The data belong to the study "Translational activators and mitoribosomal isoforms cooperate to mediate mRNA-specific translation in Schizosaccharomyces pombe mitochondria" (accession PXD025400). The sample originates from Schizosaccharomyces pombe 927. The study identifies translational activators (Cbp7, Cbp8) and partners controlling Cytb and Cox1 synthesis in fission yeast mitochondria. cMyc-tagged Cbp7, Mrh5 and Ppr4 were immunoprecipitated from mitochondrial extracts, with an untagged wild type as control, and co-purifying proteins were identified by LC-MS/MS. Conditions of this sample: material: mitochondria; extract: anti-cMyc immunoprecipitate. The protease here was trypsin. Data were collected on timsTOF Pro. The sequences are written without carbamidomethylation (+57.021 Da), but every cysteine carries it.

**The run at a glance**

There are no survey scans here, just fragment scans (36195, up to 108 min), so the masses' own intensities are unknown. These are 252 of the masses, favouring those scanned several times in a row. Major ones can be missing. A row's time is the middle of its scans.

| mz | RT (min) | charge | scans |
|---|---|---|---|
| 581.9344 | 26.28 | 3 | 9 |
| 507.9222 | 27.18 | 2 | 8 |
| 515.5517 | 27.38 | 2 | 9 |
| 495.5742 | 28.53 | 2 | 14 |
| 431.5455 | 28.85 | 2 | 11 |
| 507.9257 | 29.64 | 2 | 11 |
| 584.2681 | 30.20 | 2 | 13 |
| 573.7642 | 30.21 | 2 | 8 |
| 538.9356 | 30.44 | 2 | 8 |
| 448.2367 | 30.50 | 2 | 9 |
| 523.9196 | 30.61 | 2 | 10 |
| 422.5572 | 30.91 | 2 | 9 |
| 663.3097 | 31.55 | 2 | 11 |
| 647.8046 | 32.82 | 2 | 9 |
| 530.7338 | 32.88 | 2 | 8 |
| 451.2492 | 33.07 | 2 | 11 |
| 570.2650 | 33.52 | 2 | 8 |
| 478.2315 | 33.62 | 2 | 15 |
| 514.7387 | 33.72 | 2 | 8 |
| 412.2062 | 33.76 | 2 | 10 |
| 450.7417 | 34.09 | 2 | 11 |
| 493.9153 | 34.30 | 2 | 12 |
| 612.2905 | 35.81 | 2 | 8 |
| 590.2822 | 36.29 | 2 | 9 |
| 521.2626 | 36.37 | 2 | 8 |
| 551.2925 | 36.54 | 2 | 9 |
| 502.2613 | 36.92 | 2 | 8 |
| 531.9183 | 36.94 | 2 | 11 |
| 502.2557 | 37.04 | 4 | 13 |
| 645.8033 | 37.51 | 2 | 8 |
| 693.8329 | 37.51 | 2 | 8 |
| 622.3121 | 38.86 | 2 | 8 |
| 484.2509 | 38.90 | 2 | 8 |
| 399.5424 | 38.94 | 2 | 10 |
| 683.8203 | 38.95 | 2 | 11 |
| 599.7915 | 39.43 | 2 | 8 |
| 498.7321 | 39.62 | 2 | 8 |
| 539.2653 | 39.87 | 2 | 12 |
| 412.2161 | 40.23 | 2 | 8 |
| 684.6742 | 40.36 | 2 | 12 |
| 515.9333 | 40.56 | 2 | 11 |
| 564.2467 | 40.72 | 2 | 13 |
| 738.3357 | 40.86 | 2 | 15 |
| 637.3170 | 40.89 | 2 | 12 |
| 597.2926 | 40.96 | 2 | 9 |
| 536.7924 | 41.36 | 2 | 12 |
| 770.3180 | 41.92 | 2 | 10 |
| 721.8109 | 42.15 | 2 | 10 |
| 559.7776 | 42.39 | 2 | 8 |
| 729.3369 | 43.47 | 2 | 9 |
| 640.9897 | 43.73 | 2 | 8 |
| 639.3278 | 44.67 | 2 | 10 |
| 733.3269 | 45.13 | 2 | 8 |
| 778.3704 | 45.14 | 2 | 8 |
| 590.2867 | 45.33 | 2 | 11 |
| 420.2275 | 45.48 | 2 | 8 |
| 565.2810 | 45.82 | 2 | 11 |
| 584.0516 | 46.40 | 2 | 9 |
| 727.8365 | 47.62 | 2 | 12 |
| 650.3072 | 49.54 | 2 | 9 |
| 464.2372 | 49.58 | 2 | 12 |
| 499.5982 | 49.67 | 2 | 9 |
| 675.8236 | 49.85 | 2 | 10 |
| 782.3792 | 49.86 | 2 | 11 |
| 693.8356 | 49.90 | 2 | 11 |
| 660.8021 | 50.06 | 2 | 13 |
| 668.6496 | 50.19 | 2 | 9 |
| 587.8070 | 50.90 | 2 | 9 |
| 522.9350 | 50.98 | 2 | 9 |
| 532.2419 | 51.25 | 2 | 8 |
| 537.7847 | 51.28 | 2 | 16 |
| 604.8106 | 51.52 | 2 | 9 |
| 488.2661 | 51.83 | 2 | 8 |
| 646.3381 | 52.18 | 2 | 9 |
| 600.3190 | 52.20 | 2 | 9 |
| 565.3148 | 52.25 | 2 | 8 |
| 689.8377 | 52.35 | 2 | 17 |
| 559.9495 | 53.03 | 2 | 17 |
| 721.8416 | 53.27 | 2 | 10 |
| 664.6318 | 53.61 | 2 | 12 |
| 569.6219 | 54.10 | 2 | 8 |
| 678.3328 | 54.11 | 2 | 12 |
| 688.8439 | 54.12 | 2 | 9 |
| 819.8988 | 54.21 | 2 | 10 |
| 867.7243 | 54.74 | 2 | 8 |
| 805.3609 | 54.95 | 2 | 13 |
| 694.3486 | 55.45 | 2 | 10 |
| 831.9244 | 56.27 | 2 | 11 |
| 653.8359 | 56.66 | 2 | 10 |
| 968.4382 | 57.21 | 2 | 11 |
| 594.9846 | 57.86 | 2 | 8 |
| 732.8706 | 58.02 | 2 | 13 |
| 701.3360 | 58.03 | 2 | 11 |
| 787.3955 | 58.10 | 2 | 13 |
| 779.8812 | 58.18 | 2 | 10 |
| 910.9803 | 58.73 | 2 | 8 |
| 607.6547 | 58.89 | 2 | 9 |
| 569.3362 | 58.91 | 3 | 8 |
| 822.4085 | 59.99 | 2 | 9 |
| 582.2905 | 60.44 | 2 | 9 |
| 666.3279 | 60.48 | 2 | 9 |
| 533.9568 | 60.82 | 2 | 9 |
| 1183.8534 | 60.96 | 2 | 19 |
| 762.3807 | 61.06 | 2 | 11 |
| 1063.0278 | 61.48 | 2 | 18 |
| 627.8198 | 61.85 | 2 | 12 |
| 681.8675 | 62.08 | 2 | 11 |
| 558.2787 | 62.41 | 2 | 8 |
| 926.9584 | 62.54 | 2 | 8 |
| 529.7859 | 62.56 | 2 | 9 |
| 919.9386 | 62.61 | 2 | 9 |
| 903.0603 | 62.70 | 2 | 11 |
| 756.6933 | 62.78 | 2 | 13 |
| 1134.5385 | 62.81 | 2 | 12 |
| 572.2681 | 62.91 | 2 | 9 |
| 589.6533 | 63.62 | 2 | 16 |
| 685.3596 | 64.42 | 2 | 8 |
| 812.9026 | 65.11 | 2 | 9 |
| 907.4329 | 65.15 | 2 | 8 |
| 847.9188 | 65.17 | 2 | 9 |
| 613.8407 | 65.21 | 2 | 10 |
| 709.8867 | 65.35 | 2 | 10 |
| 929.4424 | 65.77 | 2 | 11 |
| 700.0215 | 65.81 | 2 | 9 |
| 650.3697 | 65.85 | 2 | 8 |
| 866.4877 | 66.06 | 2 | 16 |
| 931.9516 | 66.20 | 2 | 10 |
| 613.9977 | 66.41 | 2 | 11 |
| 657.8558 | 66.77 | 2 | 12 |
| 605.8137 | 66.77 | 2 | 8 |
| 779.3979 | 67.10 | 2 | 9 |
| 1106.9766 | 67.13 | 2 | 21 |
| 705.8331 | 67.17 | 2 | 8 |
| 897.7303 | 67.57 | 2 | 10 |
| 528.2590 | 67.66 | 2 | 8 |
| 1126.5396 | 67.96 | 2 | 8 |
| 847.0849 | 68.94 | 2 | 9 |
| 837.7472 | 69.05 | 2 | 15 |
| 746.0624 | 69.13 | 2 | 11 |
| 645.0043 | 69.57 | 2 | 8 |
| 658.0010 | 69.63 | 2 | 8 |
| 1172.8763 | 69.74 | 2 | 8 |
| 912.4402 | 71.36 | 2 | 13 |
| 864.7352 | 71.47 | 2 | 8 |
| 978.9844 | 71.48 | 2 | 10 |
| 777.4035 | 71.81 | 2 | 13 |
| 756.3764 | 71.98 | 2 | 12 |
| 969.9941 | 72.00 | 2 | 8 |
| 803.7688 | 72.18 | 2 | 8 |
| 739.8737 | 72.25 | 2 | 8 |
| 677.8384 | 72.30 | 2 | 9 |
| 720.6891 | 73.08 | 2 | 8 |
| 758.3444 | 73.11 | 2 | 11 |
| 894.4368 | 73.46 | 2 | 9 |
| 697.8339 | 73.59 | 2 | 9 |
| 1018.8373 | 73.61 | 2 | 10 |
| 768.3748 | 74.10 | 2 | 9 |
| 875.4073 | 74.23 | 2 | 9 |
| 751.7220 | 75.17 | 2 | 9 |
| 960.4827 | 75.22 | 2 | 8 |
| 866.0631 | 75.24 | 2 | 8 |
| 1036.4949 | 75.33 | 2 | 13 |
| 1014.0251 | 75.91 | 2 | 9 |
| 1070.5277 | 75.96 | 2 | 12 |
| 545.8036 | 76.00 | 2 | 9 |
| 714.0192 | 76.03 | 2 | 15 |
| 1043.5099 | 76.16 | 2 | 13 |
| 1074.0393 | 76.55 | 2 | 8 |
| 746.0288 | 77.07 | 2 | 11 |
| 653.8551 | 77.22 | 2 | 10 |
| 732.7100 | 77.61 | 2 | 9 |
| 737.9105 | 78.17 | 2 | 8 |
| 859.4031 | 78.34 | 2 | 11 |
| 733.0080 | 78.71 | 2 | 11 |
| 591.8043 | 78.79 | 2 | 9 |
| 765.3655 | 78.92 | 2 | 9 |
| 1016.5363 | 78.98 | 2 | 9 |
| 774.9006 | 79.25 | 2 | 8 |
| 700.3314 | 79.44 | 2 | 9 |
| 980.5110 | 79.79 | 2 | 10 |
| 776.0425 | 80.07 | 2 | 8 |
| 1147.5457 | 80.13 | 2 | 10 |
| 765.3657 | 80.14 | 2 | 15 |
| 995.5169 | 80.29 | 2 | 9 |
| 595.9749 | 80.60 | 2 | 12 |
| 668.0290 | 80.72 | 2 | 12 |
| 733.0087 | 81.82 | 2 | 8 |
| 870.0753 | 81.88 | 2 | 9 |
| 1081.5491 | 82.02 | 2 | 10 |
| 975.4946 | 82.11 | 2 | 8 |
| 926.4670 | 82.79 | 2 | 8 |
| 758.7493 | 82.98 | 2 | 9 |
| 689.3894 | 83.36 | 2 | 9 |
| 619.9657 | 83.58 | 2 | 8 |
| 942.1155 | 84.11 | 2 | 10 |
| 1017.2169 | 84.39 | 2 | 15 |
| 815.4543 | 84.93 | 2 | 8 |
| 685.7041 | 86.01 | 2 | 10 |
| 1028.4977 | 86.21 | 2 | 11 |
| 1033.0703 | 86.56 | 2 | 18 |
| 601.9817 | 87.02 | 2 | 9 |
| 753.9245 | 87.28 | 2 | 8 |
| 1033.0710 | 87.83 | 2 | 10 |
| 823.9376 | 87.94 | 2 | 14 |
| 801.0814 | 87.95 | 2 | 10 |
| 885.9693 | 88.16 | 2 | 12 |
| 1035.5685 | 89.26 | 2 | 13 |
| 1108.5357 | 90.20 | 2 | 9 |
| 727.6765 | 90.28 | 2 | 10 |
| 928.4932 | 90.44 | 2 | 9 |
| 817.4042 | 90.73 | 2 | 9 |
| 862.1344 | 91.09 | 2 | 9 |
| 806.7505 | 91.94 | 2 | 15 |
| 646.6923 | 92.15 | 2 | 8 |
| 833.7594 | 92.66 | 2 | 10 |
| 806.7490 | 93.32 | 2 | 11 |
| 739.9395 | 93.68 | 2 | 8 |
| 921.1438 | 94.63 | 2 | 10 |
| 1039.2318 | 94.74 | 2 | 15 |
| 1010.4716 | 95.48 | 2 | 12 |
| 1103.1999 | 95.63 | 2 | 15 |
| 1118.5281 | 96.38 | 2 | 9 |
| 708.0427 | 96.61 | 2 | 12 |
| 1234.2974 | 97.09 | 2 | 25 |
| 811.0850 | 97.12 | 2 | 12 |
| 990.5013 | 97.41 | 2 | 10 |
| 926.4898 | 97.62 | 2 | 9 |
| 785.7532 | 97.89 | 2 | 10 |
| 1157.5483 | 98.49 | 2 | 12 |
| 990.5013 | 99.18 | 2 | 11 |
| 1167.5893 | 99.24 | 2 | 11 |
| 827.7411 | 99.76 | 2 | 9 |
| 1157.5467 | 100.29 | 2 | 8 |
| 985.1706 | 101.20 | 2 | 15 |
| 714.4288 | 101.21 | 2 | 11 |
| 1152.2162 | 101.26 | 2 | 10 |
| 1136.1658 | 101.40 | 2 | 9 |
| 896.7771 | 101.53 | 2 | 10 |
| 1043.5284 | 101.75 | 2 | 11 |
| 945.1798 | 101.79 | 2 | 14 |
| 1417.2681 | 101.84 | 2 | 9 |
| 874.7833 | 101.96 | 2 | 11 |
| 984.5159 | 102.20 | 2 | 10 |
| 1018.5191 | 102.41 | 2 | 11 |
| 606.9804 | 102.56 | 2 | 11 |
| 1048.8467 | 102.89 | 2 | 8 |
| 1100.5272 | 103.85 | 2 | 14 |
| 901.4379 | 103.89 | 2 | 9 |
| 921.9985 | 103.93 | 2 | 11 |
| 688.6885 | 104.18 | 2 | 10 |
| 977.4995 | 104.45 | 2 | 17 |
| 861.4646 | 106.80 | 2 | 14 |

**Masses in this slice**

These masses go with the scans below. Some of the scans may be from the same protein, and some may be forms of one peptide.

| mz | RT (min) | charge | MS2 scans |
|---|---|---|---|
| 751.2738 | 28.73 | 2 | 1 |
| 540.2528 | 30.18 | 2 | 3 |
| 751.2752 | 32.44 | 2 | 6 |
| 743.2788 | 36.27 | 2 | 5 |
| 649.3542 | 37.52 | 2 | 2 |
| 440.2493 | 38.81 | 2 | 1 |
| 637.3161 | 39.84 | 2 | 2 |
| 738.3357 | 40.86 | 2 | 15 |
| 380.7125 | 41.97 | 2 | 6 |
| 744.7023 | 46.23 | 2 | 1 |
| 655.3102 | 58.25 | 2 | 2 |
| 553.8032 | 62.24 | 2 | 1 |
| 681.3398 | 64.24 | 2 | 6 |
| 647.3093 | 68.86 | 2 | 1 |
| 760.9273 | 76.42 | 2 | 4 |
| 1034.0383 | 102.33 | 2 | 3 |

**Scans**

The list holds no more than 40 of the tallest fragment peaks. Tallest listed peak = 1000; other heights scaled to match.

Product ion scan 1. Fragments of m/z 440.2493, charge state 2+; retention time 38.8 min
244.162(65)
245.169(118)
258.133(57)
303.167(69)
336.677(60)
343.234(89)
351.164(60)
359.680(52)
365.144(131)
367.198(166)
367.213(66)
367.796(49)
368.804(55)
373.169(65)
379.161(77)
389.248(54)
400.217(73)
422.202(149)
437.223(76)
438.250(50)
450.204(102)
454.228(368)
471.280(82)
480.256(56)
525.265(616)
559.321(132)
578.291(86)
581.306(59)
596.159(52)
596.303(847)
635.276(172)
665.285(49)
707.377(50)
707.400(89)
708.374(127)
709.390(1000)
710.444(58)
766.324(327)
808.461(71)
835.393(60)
Peak labels: 367.20 is y3, 454.23 is y4, 525.27 is y5, 596.30 is y6, 709.39 is y7, 808.46 is y8, 578.29 is y6-H2O, 379.16 is int(ASGY)
Rank 1: AVLAASGYK - secure, 99%
From: CUE domain-containing protein 5 (SPBC16E9.02c, O14319)

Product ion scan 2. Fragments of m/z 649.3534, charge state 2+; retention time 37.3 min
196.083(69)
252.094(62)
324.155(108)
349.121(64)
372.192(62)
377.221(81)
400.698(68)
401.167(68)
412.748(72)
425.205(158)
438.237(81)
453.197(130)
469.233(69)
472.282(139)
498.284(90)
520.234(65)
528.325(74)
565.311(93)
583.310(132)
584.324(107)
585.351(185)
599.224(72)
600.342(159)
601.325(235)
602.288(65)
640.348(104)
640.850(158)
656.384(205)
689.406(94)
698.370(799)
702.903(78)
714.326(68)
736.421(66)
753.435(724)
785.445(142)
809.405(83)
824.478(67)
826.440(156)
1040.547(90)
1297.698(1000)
Peak labels: 601.33 is y5, 826.44 is y7, 472.28 is b4, 600.34 is b5, 809.41 is y7-NH3, 583.31 is b5-NH3, 640.85 is prec-NH3²⁺
Rank 1: KETIQPPEEVK - probable, 90%
From: Cytochrome b-c1 complex subunit 6 (qcr6, O42932)

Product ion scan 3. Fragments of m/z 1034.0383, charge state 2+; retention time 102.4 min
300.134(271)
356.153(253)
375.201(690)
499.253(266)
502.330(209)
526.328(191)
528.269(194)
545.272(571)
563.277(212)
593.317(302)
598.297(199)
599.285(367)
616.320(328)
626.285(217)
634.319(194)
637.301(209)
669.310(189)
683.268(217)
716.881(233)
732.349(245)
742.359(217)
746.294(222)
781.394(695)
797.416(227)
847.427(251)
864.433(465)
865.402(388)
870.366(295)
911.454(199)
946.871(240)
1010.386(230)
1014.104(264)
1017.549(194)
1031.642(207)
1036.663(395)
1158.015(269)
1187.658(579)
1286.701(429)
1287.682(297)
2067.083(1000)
Peak labels: 502.33 is y4, 593.32 is y11²⁺, 1286.70 is y12, 375.20 is b3, 563.28 is b5, 634.32 is b6, 781.39 is b7, 911.45 is y17-H2O²⁺, 545.27 is b5-H2O, 616.32 is b6-H2O, 864.43 is b8-H2O, 865.40 is b8-NH3
Rank 1: NLFTSAFTPISAEADELIK - probable, 90%
From: Cytochrome b-c1 complex subunit 6 (qcr6, O42932)

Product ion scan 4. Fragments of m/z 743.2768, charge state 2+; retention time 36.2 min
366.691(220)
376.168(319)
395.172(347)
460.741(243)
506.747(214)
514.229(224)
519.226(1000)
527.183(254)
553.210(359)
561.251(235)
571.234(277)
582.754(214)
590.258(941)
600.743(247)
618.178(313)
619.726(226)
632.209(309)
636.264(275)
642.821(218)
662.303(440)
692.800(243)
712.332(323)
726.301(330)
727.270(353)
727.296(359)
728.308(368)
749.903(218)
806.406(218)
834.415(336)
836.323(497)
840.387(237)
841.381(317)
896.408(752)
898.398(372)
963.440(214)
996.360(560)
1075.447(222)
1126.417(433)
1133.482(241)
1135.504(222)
Peak labels: 519.23 is y4, 590.26 is y5, 836.32 is y7, 996.36 is y8, 632.21 is b5-H2O
Rank 1: MTQECMDAPDCK - probable, 90%
From: Cytochrome b-c1 complex subunit 6 (qcr6, O42932)

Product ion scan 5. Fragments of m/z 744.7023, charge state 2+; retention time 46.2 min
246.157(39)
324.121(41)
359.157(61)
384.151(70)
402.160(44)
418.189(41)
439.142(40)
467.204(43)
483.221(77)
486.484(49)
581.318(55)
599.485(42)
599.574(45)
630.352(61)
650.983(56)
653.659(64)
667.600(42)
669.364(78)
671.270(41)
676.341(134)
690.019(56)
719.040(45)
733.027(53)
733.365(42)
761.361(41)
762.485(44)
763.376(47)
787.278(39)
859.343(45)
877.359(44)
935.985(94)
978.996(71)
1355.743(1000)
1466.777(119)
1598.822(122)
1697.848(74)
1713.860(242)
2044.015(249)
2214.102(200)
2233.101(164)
Peak labels: nothing assigned
Rank 1: no confident match

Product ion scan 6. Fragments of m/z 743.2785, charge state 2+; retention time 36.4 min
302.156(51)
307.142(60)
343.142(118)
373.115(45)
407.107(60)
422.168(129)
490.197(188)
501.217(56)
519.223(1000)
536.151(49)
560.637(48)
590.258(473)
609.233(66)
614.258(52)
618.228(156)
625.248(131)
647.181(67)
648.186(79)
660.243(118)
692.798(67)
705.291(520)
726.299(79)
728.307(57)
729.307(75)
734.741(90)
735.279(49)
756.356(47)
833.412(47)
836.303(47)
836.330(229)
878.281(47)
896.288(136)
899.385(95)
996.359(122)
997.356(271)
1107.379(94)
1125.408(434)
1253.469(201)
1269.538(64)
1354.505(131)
Same precursor as scan 4 and at about the same time. The peaks in common include scan 4's y4, y5, y7 and y8.
Peak labels: 307.14 is y2, 422.17 is y3, 519.22 is y4, 590.26 is y5, 705.29 is y6, 836.33 is y7, 996.36 is y8, 1125.41 is y9, 1253.47 is y10, 1354.51 is y11, 490.20 is b4, 896.29 is b7, 501.22 is y4-H2O, 1107.38 is y9-H2O, 618.23 is y10-H2O²⁺, 343.14 is b3-H2O, 878.28 is b7-H2O, 373.12 is int(PDC), 407.11 is int(CMD), 536.15 is int(ECMD)
Rank 1: MTQECMDAPDCK - secure, 99%
From: Cytochrome b-c1 complex subunit 6 (qcr6, O42932)

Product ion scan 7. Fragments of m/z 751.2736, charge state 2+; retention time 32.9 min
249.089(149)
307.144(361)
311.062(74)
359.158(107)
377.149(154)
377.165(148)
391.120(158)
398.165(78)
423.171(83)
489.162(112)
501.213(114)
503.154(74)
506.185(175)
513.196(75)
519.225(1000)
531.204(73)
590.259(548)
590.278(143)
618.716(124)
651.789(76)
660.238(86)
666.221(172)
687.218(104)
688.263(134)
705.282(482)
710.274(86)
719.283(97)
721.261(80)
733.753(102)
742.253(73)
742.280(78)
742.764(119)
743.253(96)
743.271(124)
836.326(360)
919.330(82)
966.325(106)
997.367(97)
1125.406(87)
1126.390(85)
Compared with scan 6, the neutral mass is about 15.99 Da heavier. The peaks in common include that scan's y2, y4, y5, y6, y7 and y9. Shifted by that mass: that scan's b4 to 506.19.
Peak labels: 307.14 is y2, 519.23 is y4, 590.26 is y5, 705.28 is y6, 836.33 is y7, 1125.41 is y9, 249.09 is b2, 377.15 is b3, 506.19 is b4, 666.22 is b5, 501.21 is y4-H2O, 688.26 is y6-NH3, 618.72 is y10-NH3²⁺, 489.16 is b4-NH3, 919.33 is b8-CH4SO, 742.28 is prec-H2O²⁺, 742.76 is prec-NH3²⁺, 359.16 is int(TQE), 743.27 is prec-NH3²⁺+i
Rank 1: M[Oxidation]TQECMDAPDCK - secure, 99%
From: Cytochrome b-c1 complex subunit 6 (qcr6, O42932)

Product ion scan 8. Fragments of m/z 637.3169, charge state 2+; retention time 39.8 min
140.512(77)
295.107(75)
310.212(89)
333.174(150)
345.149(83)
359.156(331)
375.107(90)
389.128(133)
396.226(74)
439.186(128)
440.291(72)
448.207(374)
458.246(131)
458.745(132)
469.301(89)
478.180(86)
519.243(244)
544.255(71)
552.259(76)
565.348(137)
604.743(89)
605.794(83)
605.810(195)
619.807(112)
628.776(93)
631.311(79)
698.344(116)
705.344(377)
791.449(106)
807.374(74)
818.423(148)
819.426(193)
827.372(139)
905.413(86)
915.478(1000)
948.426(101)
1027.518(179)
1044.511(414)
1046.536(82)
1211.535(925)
Peak labels: 333.17 is y3, 448.21 is y4, 519.24 is y5, 705.34 is y7, 818.42 is y8, 915.48 is y9, 458.25 is y9²⁺, 1044.51 is y10, 359.16 is b3, 439.19 is b4-NH3, 552.26 is b5-NH3, 310.21 is int(PIV), 389.13 is int(SADD), 458.75 is y9²⁺+i
Rank 1: TQEPIVSADDAK - secure, 99%
From: Cytochrome b-c1 complex subunit 6 (qcr6, O42932)

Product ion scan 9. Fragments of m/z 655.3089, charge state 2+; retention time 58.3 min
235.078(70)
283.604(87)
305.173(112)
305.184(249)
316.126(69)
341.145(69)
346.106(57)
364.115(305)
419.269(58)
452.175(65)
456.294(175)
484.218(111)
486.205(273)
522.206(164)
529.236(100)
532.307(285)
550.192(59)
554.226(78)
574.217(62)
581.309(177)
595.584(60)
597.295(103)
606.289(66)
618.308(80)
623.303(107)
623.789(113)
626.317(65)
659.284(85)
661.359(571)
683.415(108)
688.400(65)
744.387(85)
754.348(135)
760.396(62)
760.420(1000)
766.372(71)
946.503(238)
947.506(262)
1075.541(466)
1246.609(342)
Peak labels: 305.18 is y3, 532.31 is y5, 661.36 is y6, 760.42 is y7, 946.50 is y8, 1075.54 is y9, 235.08 is b2, 364.12 is b3, 550.19 is b4, 346.11 is b3-H2O, 522.21 is a4, 529.24 is int(WVEN), 947.51 is y8+i
Rank 1: SM[Oxidation]EWVENIASK - secure, 99%
From: CUE domain-containing protein 5 (SPBC16E9.02c, O14319)

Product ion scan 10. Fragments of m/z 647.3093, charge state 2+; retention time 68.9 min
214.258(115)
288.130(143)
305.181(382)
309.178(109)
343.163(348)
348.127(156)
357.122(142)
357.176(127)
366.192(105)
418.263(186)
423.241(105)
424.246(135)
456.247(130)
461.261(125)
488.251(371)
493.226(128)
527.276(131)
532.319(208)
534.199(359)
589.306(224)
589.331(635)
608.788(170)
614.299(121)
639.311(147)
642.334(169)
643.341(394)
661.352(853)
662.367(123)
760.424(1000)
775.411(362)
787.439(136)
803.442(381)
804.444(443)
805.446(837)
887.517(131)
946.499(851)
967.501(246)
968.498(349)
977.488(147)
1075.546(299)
Against scan 9, the neutral mass is about 16.00 Da lighter. Recurring here: that scan's y3, y5, y6, y7, y8 and y9. Moved by the same mass: that scan's b4 to 534.20.
Peak labels: 305.18 is y3, 418.26 is y4, 532.32 is y5, 661.35 is y6, 760.42 is y7, 946.50 is y8, 1075.55 is y9, 348.13 is b3, 534.20 is b4, 643.34 is y6-H2O, 343.16 is int(VEN), 357.18 is int(ENI), 456.25 is int(VENI)
Rank 1: SMEWVENIASK - secure, 99%
From: CUE domain-containing protein 5 (SPBC16E9.02c, O14319)

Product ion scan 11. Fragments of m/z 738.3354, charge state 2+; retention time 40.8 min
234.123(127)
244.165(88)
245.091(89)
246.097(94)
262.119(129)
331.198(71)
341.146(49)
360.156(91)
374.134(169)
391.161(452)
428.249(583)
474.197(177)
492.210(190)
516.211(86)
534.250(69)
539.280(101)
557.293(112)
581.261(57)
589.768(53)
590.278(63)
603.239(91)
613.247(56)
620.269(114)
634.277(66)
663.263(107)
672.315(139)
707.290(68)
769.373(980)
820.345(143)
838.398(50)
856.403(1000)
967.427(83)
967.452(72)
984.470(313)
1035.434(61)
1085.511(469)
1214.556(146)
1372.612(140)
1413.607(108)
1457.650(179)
Peak labels: 244.17 is y2, 331.20 is y3, 428.25 is y4, 557.29 is y5, 672.32 is y6, 769.37 is y7, 856.40 is y8, 984.47 is y9, 1085.51 is y10, 1214.56 is y11, 262.12 is b2, 391.16 is b3, 492.21 is b4, 620.27 is b5, 707.29 is b6, 539.28 is y5-H2O, 838.40 is y8-H2O, 967.43 is y9-NH3, 534.25 is y10-H2O²⁺, 245.09 is b2-NH3, 374.13 is b3-NH3, 474.20 is b4-H2O, 603.24 is b5-NH3, 234.12 is a2
Rank 1: NFETQSPDEPSPK - secure, 99%
From: Cytochrome b-c1 complex subunit 6 (qcr6, O42932)

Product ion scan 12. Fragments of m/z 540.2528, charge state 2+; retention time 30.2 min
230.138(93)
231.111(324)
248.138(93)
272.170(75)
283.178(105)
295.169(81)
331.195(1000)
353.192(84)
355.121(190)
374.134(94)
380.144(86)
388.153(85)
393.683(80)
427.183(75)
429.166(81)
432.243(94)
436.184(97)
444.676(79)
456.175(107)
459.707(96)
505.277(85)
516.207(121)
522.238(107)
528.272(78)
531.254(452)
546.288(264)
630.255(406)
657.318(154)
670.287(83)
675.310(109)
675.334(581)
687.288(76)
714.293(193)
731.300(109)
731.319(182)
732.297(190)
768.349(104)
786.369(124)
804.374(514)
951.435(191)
Peak labels: 331.20 is y3, 432.24 is y4, 546.29 is y5, 675.33 is y6, 804.37 is y7, 951.44 is y8, 528.27 is y5-H2O, 657.32 is y6-H2O, 786.37 is y7-H2O, 393.68 is y7-H2O²⁺, 388.15 is b3-NH3, 516.21 is b4-H2O, 630.26 is b5-H2O, 731.30 is b6-H2O, 732.30 is b6-NH3, 248.14 is a2, 531.25 is prec-H2O²⁺
Rank 1: QFEENTPSK - secure, 99%
From: Cytochrome b-c1 complex subunit 6 (qcr6, O42932)

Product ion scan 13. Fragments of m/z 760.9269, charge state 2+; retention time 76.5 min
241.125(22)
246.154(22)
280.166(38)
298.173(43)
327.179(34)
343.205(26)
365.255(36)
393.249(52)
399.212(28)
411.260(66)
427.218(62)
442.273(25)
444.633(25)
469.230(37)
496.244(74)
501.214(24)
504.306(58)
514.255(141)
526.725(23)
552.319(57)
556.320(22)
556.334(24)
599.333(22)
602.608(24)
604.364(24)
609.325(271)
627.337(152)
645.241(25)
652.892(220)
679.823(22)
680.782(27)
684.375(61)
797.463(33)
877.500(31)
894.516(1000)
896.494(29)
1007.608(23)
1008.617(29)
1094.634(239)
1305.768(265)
Peak labels: 246.15 is y2, 343.21 is y3, 442.27 is y4, 556.32 is y5, 684.38 is y6, 797.46 is y7, 894.52 is y8, 1007.61 is y9, 504.31 is y9²⁺, 1094.63 is y10, 604.36 is y11²⁺, 652.89 is y12²⁺, 427.22 is b4, 514.26 is b5, 627.34 is b6, 877.50 is y8-NH3, 496.24 is b5-H2O, 609.33 is b6-H2O, 411.26 is int(PLSL), 1008.62 is y9+i
Rank 1: TDPLSLPIQNVPAR - secure, 99%
From: Signal recognition particle sec65 subunit (sec65, O94407)

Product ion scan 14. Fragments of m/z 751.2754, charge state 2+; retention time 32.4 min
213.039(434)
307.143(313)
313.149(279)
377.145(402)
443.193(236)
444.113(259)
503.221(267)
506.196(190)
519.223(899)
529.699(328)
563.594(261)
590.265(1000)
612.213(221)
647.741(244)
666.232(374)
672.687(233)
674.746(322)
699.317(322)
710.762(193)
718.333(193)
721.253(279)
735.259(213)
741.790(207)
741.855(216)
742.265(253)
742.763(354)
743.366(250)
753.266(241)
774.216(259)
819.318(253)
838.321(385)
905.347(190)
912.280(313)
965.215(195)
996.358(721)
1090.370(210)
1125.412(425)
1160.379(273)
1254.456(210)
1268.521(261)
The same precursor as scan 7 and at about the same time. The peaks in common include that scan's b3, b4, b5, y2, y4, y5 and y9.
Peak labels: 307.14 is y2, 519.22 is y4, 590.27 is y5, 996.36 is y8, 1125.41 is y9, 377.15 is b3, 506.20 is b4, 666.23 is b5, 912.28 is b7, 313.15 is b3-CH4SO, 742.27 is prec-H2O²⁺, 742.76 is prec-NH3²⁺
Rank 1: M[Oxidation]TQECMDAPDCK - secure, 99%
From: Cytochrome b-c1 complex subunit 6 (qcr6, O42932)

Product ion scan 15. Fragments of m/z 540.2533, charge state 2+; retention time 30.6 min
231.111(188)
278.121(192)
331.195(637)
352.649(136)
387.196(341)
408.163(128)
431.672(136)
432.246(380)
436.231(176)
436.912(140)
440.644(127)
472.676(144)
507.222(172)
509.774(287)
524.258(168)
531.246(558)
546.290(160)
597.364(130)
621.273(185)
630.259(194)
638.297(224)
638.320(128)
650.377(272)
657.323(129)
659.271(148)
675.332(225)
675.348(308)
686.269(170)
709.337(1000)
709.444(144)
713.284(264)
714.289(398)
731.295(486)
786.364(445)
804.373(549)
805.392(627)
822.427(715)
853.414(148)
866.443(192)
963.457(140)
The same precursor as scan 12 and at about the same time. Shared peaks include scan 12's y3, y4, y5, y6 and y7.
Peak labels: 331.20 is y3, 432.25 is y4, 546.29 is y5, 675.33 is y6, 804.37 is y7, 657.32 is y6-H2O, 786.36 is y7-H2O, 731.30 is b6-H2O, 531.25 is prec-H2O²⁺
Rank 1: QFEENTPSK - secure, 99%
From: Cytochrome b-c1 complex subunit 6 (qcr6, O42932)

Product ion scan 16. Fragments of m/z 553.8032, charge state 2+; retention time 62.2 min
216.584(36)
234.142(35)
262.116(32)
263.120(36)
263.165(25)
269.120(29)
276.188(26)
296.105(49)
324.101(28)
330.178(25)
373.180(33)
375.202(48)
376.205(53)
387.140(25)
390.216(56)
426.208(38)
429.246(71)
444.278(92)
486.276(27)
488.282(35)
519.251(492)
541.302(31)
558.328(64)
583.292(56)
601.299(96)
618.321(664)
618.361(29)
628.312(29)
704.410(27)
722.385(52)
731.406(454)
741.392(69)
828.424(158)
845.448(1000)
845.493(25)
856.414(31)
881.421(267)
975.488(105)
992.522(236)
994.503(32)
Peak labels: nothing assigned
Rank 1: none found

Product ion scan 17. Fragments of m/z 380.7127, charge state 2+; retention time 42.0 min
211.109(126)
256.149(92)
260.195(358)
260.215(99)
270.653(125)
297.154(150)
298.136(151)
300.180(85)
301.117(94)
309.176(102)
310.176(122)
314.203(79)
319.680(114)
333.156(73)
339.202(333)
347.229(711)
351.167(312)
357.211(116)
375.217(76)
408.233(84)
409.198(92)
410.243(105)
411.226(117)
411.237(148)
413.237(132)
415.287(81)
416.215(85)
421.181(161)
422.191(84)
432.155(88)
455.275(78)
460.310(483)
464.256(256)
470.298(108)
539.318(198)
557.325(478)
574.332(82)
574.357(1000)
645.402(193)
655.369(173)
Peak labels: 260.20 is y2, 347.23 is y3, 460.31 is y4, 574.36 is y5, 645.40 is y6, 301.12 is b3, 557.33 is y5-NH3
Rank 1: DANLSLK - secure, 99%
From: Cytochrome b-c1 complex subunit 6 (qcr6, O42932)

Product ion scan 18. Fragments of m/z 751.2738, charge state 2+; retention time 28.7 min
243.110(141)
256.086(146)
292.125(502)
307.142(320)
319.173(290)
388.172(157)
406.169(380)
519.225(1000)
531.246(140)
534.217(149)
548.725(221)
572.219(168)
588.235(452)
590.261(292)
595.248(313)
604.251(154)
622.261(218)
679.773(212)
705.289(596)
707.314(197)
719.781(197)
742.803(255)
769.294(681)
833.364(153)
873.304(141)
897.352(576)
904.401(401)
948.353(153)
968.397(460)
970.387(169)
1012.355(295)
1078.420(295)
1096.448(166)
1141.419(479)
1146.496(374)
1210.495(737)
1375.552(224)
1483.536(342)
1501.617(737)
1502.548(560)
Same precursor as scan 7, but 4 min earlier. A modification may sit on another residue here, which would move the fragments between the two sites. Recurring here: that scan's y2, y4, y5 and y6.
Peak labels: 307.14 is y2, 519.23 is y4, 590.26 is y5, 705.29 is y6, 1012.36 is y8, 948.35 is y8-CH4SO
Rank 1: MTQECM[Oxidation]DAPDCK - probable, 90%
From: Cytochrome b-c1 complex subunit 6 (qcr6, O42932)

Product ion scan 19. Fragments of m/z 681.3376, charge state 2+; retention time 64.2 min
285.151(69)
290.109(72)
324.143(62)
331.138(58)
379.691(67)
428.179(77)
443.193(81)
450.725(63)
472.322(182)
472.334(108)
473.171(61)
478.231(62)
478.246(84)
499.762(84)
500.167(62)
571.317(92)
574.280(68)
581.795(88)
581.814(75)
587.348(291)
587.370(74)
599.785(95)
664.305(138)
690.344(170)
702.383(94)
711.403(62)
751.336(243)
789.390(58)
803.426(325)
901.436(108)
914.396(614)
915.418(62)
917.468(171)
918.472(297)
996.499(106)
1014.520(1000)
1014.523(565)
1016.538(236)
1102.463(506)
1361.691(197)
Peak labels: 472.32 is y4, 587.35 is y5, 702.38 is y6, 803.43 is y7, 917.47 is y8, 1014.52 is y9, 450.73 is y8-NH3²⁺, 996.50 is y9-H2O, 428.18 is int(PNTD)
Rank 1: EAFPNTDDAIIR - secure, 99%
From: CUE domain-containing protein 5 (SPBC16E9.02c, O14319)

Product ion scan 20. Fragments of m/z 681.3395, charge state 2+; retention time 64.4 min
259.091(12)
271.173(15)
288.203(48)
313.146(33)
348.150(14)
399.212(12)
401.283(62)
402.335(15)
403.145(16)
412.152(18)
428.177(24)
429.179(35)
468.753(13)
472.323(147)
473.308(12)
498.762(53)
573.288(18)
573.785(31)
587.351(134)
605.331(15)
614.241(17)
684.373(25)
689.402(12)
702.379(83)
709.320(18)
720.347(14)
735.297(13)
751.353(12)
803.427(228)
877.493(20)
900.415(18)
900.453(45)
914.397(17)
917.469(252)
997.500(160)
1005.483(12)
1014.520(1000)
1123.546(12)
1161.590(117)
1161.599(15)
Same precursor as scan 19 and at about the same time. The peaks in common include scan 19's y4, y5, y6, y7, y8 and y9.
Peak labels: 288.20 is y2, 401.28 is y3, 472.32 is y4, 587.35 is y5, 702.38 is y6, 803.43 is y7, 917.47 is y8, 1014.52 is y9, 1161.59 is y10, 271.17 is y2-NH3, 684.37 is y6-H2O, 997.50 is y9-NH3, 498.76 is y9-H2O²⁺, 403.15 is int(TDDA), 428.18 is int(PNTD), 614.24 is int(PNTDDA)
Rank 1: EAFPNTDDAIIR - secure, 99%
From: CUE domain-containing protein 5 (SPBC16E9.02c, O14319)

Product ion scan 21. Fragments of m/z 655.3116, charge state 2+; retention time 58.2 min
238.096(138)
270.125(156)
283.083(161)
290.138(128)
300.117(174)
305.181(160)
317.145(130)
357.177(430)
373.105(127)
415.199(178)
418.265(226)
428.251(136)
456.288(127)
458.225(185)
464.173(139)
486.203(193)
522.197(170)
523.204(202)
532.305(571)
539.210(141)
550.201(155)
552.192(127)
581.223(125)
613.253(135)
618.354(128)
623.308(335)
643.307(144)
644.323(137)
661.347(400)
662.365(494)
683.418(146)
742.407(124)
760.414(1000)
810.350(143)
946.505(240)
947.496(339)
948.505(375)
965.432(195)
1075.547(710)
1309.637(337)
Same precursor as scan 9 and at about the same time. The peaks in common include scan 9's b4, y3, y5, y6, y7, y8 and y9.
Peak labels: 305.18 is y3, 418.27 is y4, 532.31 is y5, 661.35 is y6, 760.41 is y7, 946.51 is y8, 1075.55 is y9, 550.20 is b4, 644.32 is y6-NH3, 742.41 is y7-H2O, 300.12 is b3-CH4SO, 522.20 is a4, 623.31 is prec-CH4SO²⁺, 357.18 is int(ENI), 415.20 is int(EWV)
Rank 1: SM[Oxidation]EWVENIASK - secure, 99%
From: CUE domain-containing protein 5 (SPBC16E9.02c, O14319)

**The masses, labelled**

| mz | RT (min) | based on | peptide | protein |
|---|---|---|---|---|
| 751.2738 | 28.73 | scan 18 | MTQECM[Oxidation]DAPDCK | qcr6 |
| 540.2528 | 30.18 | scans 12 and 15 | QFEENTPSK | qcr6 |
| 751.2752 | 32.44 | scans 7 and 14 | M[Oxidation]TQECMDAPDCK | qcr6 |
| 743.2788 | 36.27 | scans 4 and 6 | MTQECMDAPDCK | qcr6 |
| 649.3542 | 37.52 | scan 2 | KETIQPPEEVK | qcr6 |
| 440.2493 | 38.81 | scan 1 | AVLAASGYK | SPBC16E9.02c |
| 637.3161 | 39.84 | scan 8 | TQEPIVSADDAK | qcr6 |
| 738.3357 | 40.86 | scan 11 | NFETQSPDEPSPK | qcr6 |
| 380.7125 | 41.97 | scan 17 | DANLSLK | qcr6 |
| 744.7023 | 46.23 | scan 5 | unlabelled | - |
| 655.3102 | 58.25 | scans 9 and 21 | SM[Oxidation]EWVENIASK | SPBC16E9.02c |
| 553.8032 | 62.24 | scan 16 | unlabelled | - |
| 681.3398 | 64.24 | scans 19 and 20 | EAFPNTDDAIIR | SPBC16E9.02c |
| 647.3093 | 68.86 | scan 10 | SMEWVENIASK | SPBC16E9.02c |
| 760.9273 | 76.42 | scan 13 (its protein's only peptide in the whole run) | TDPLSLPIQNVPAR | sec65 (rests on one peptide) |
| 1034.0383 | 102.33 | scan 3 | NLFTSAFTPISAEADELIK | qcr6 |

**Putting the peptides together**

- Scans 1, 9, 10, 19, 20 and 21: 3 peptides of CUE domain-containing protein 5 (SPBC16E9.02c, O14319). These scans cover residues 27-47 and 163-173 of its 569 residues.
- Scans 2, 3, 4, 6, 7, 8, 11, 12, 14, 15, 17 and 18: 7 peptides of Cytochrome b-c1 complex subunit 6 (qcr6, O42932). These scans cover residues 6-24, 29-37, 39-51, 60-78, 92-102 and 153-164 of its 214 residues.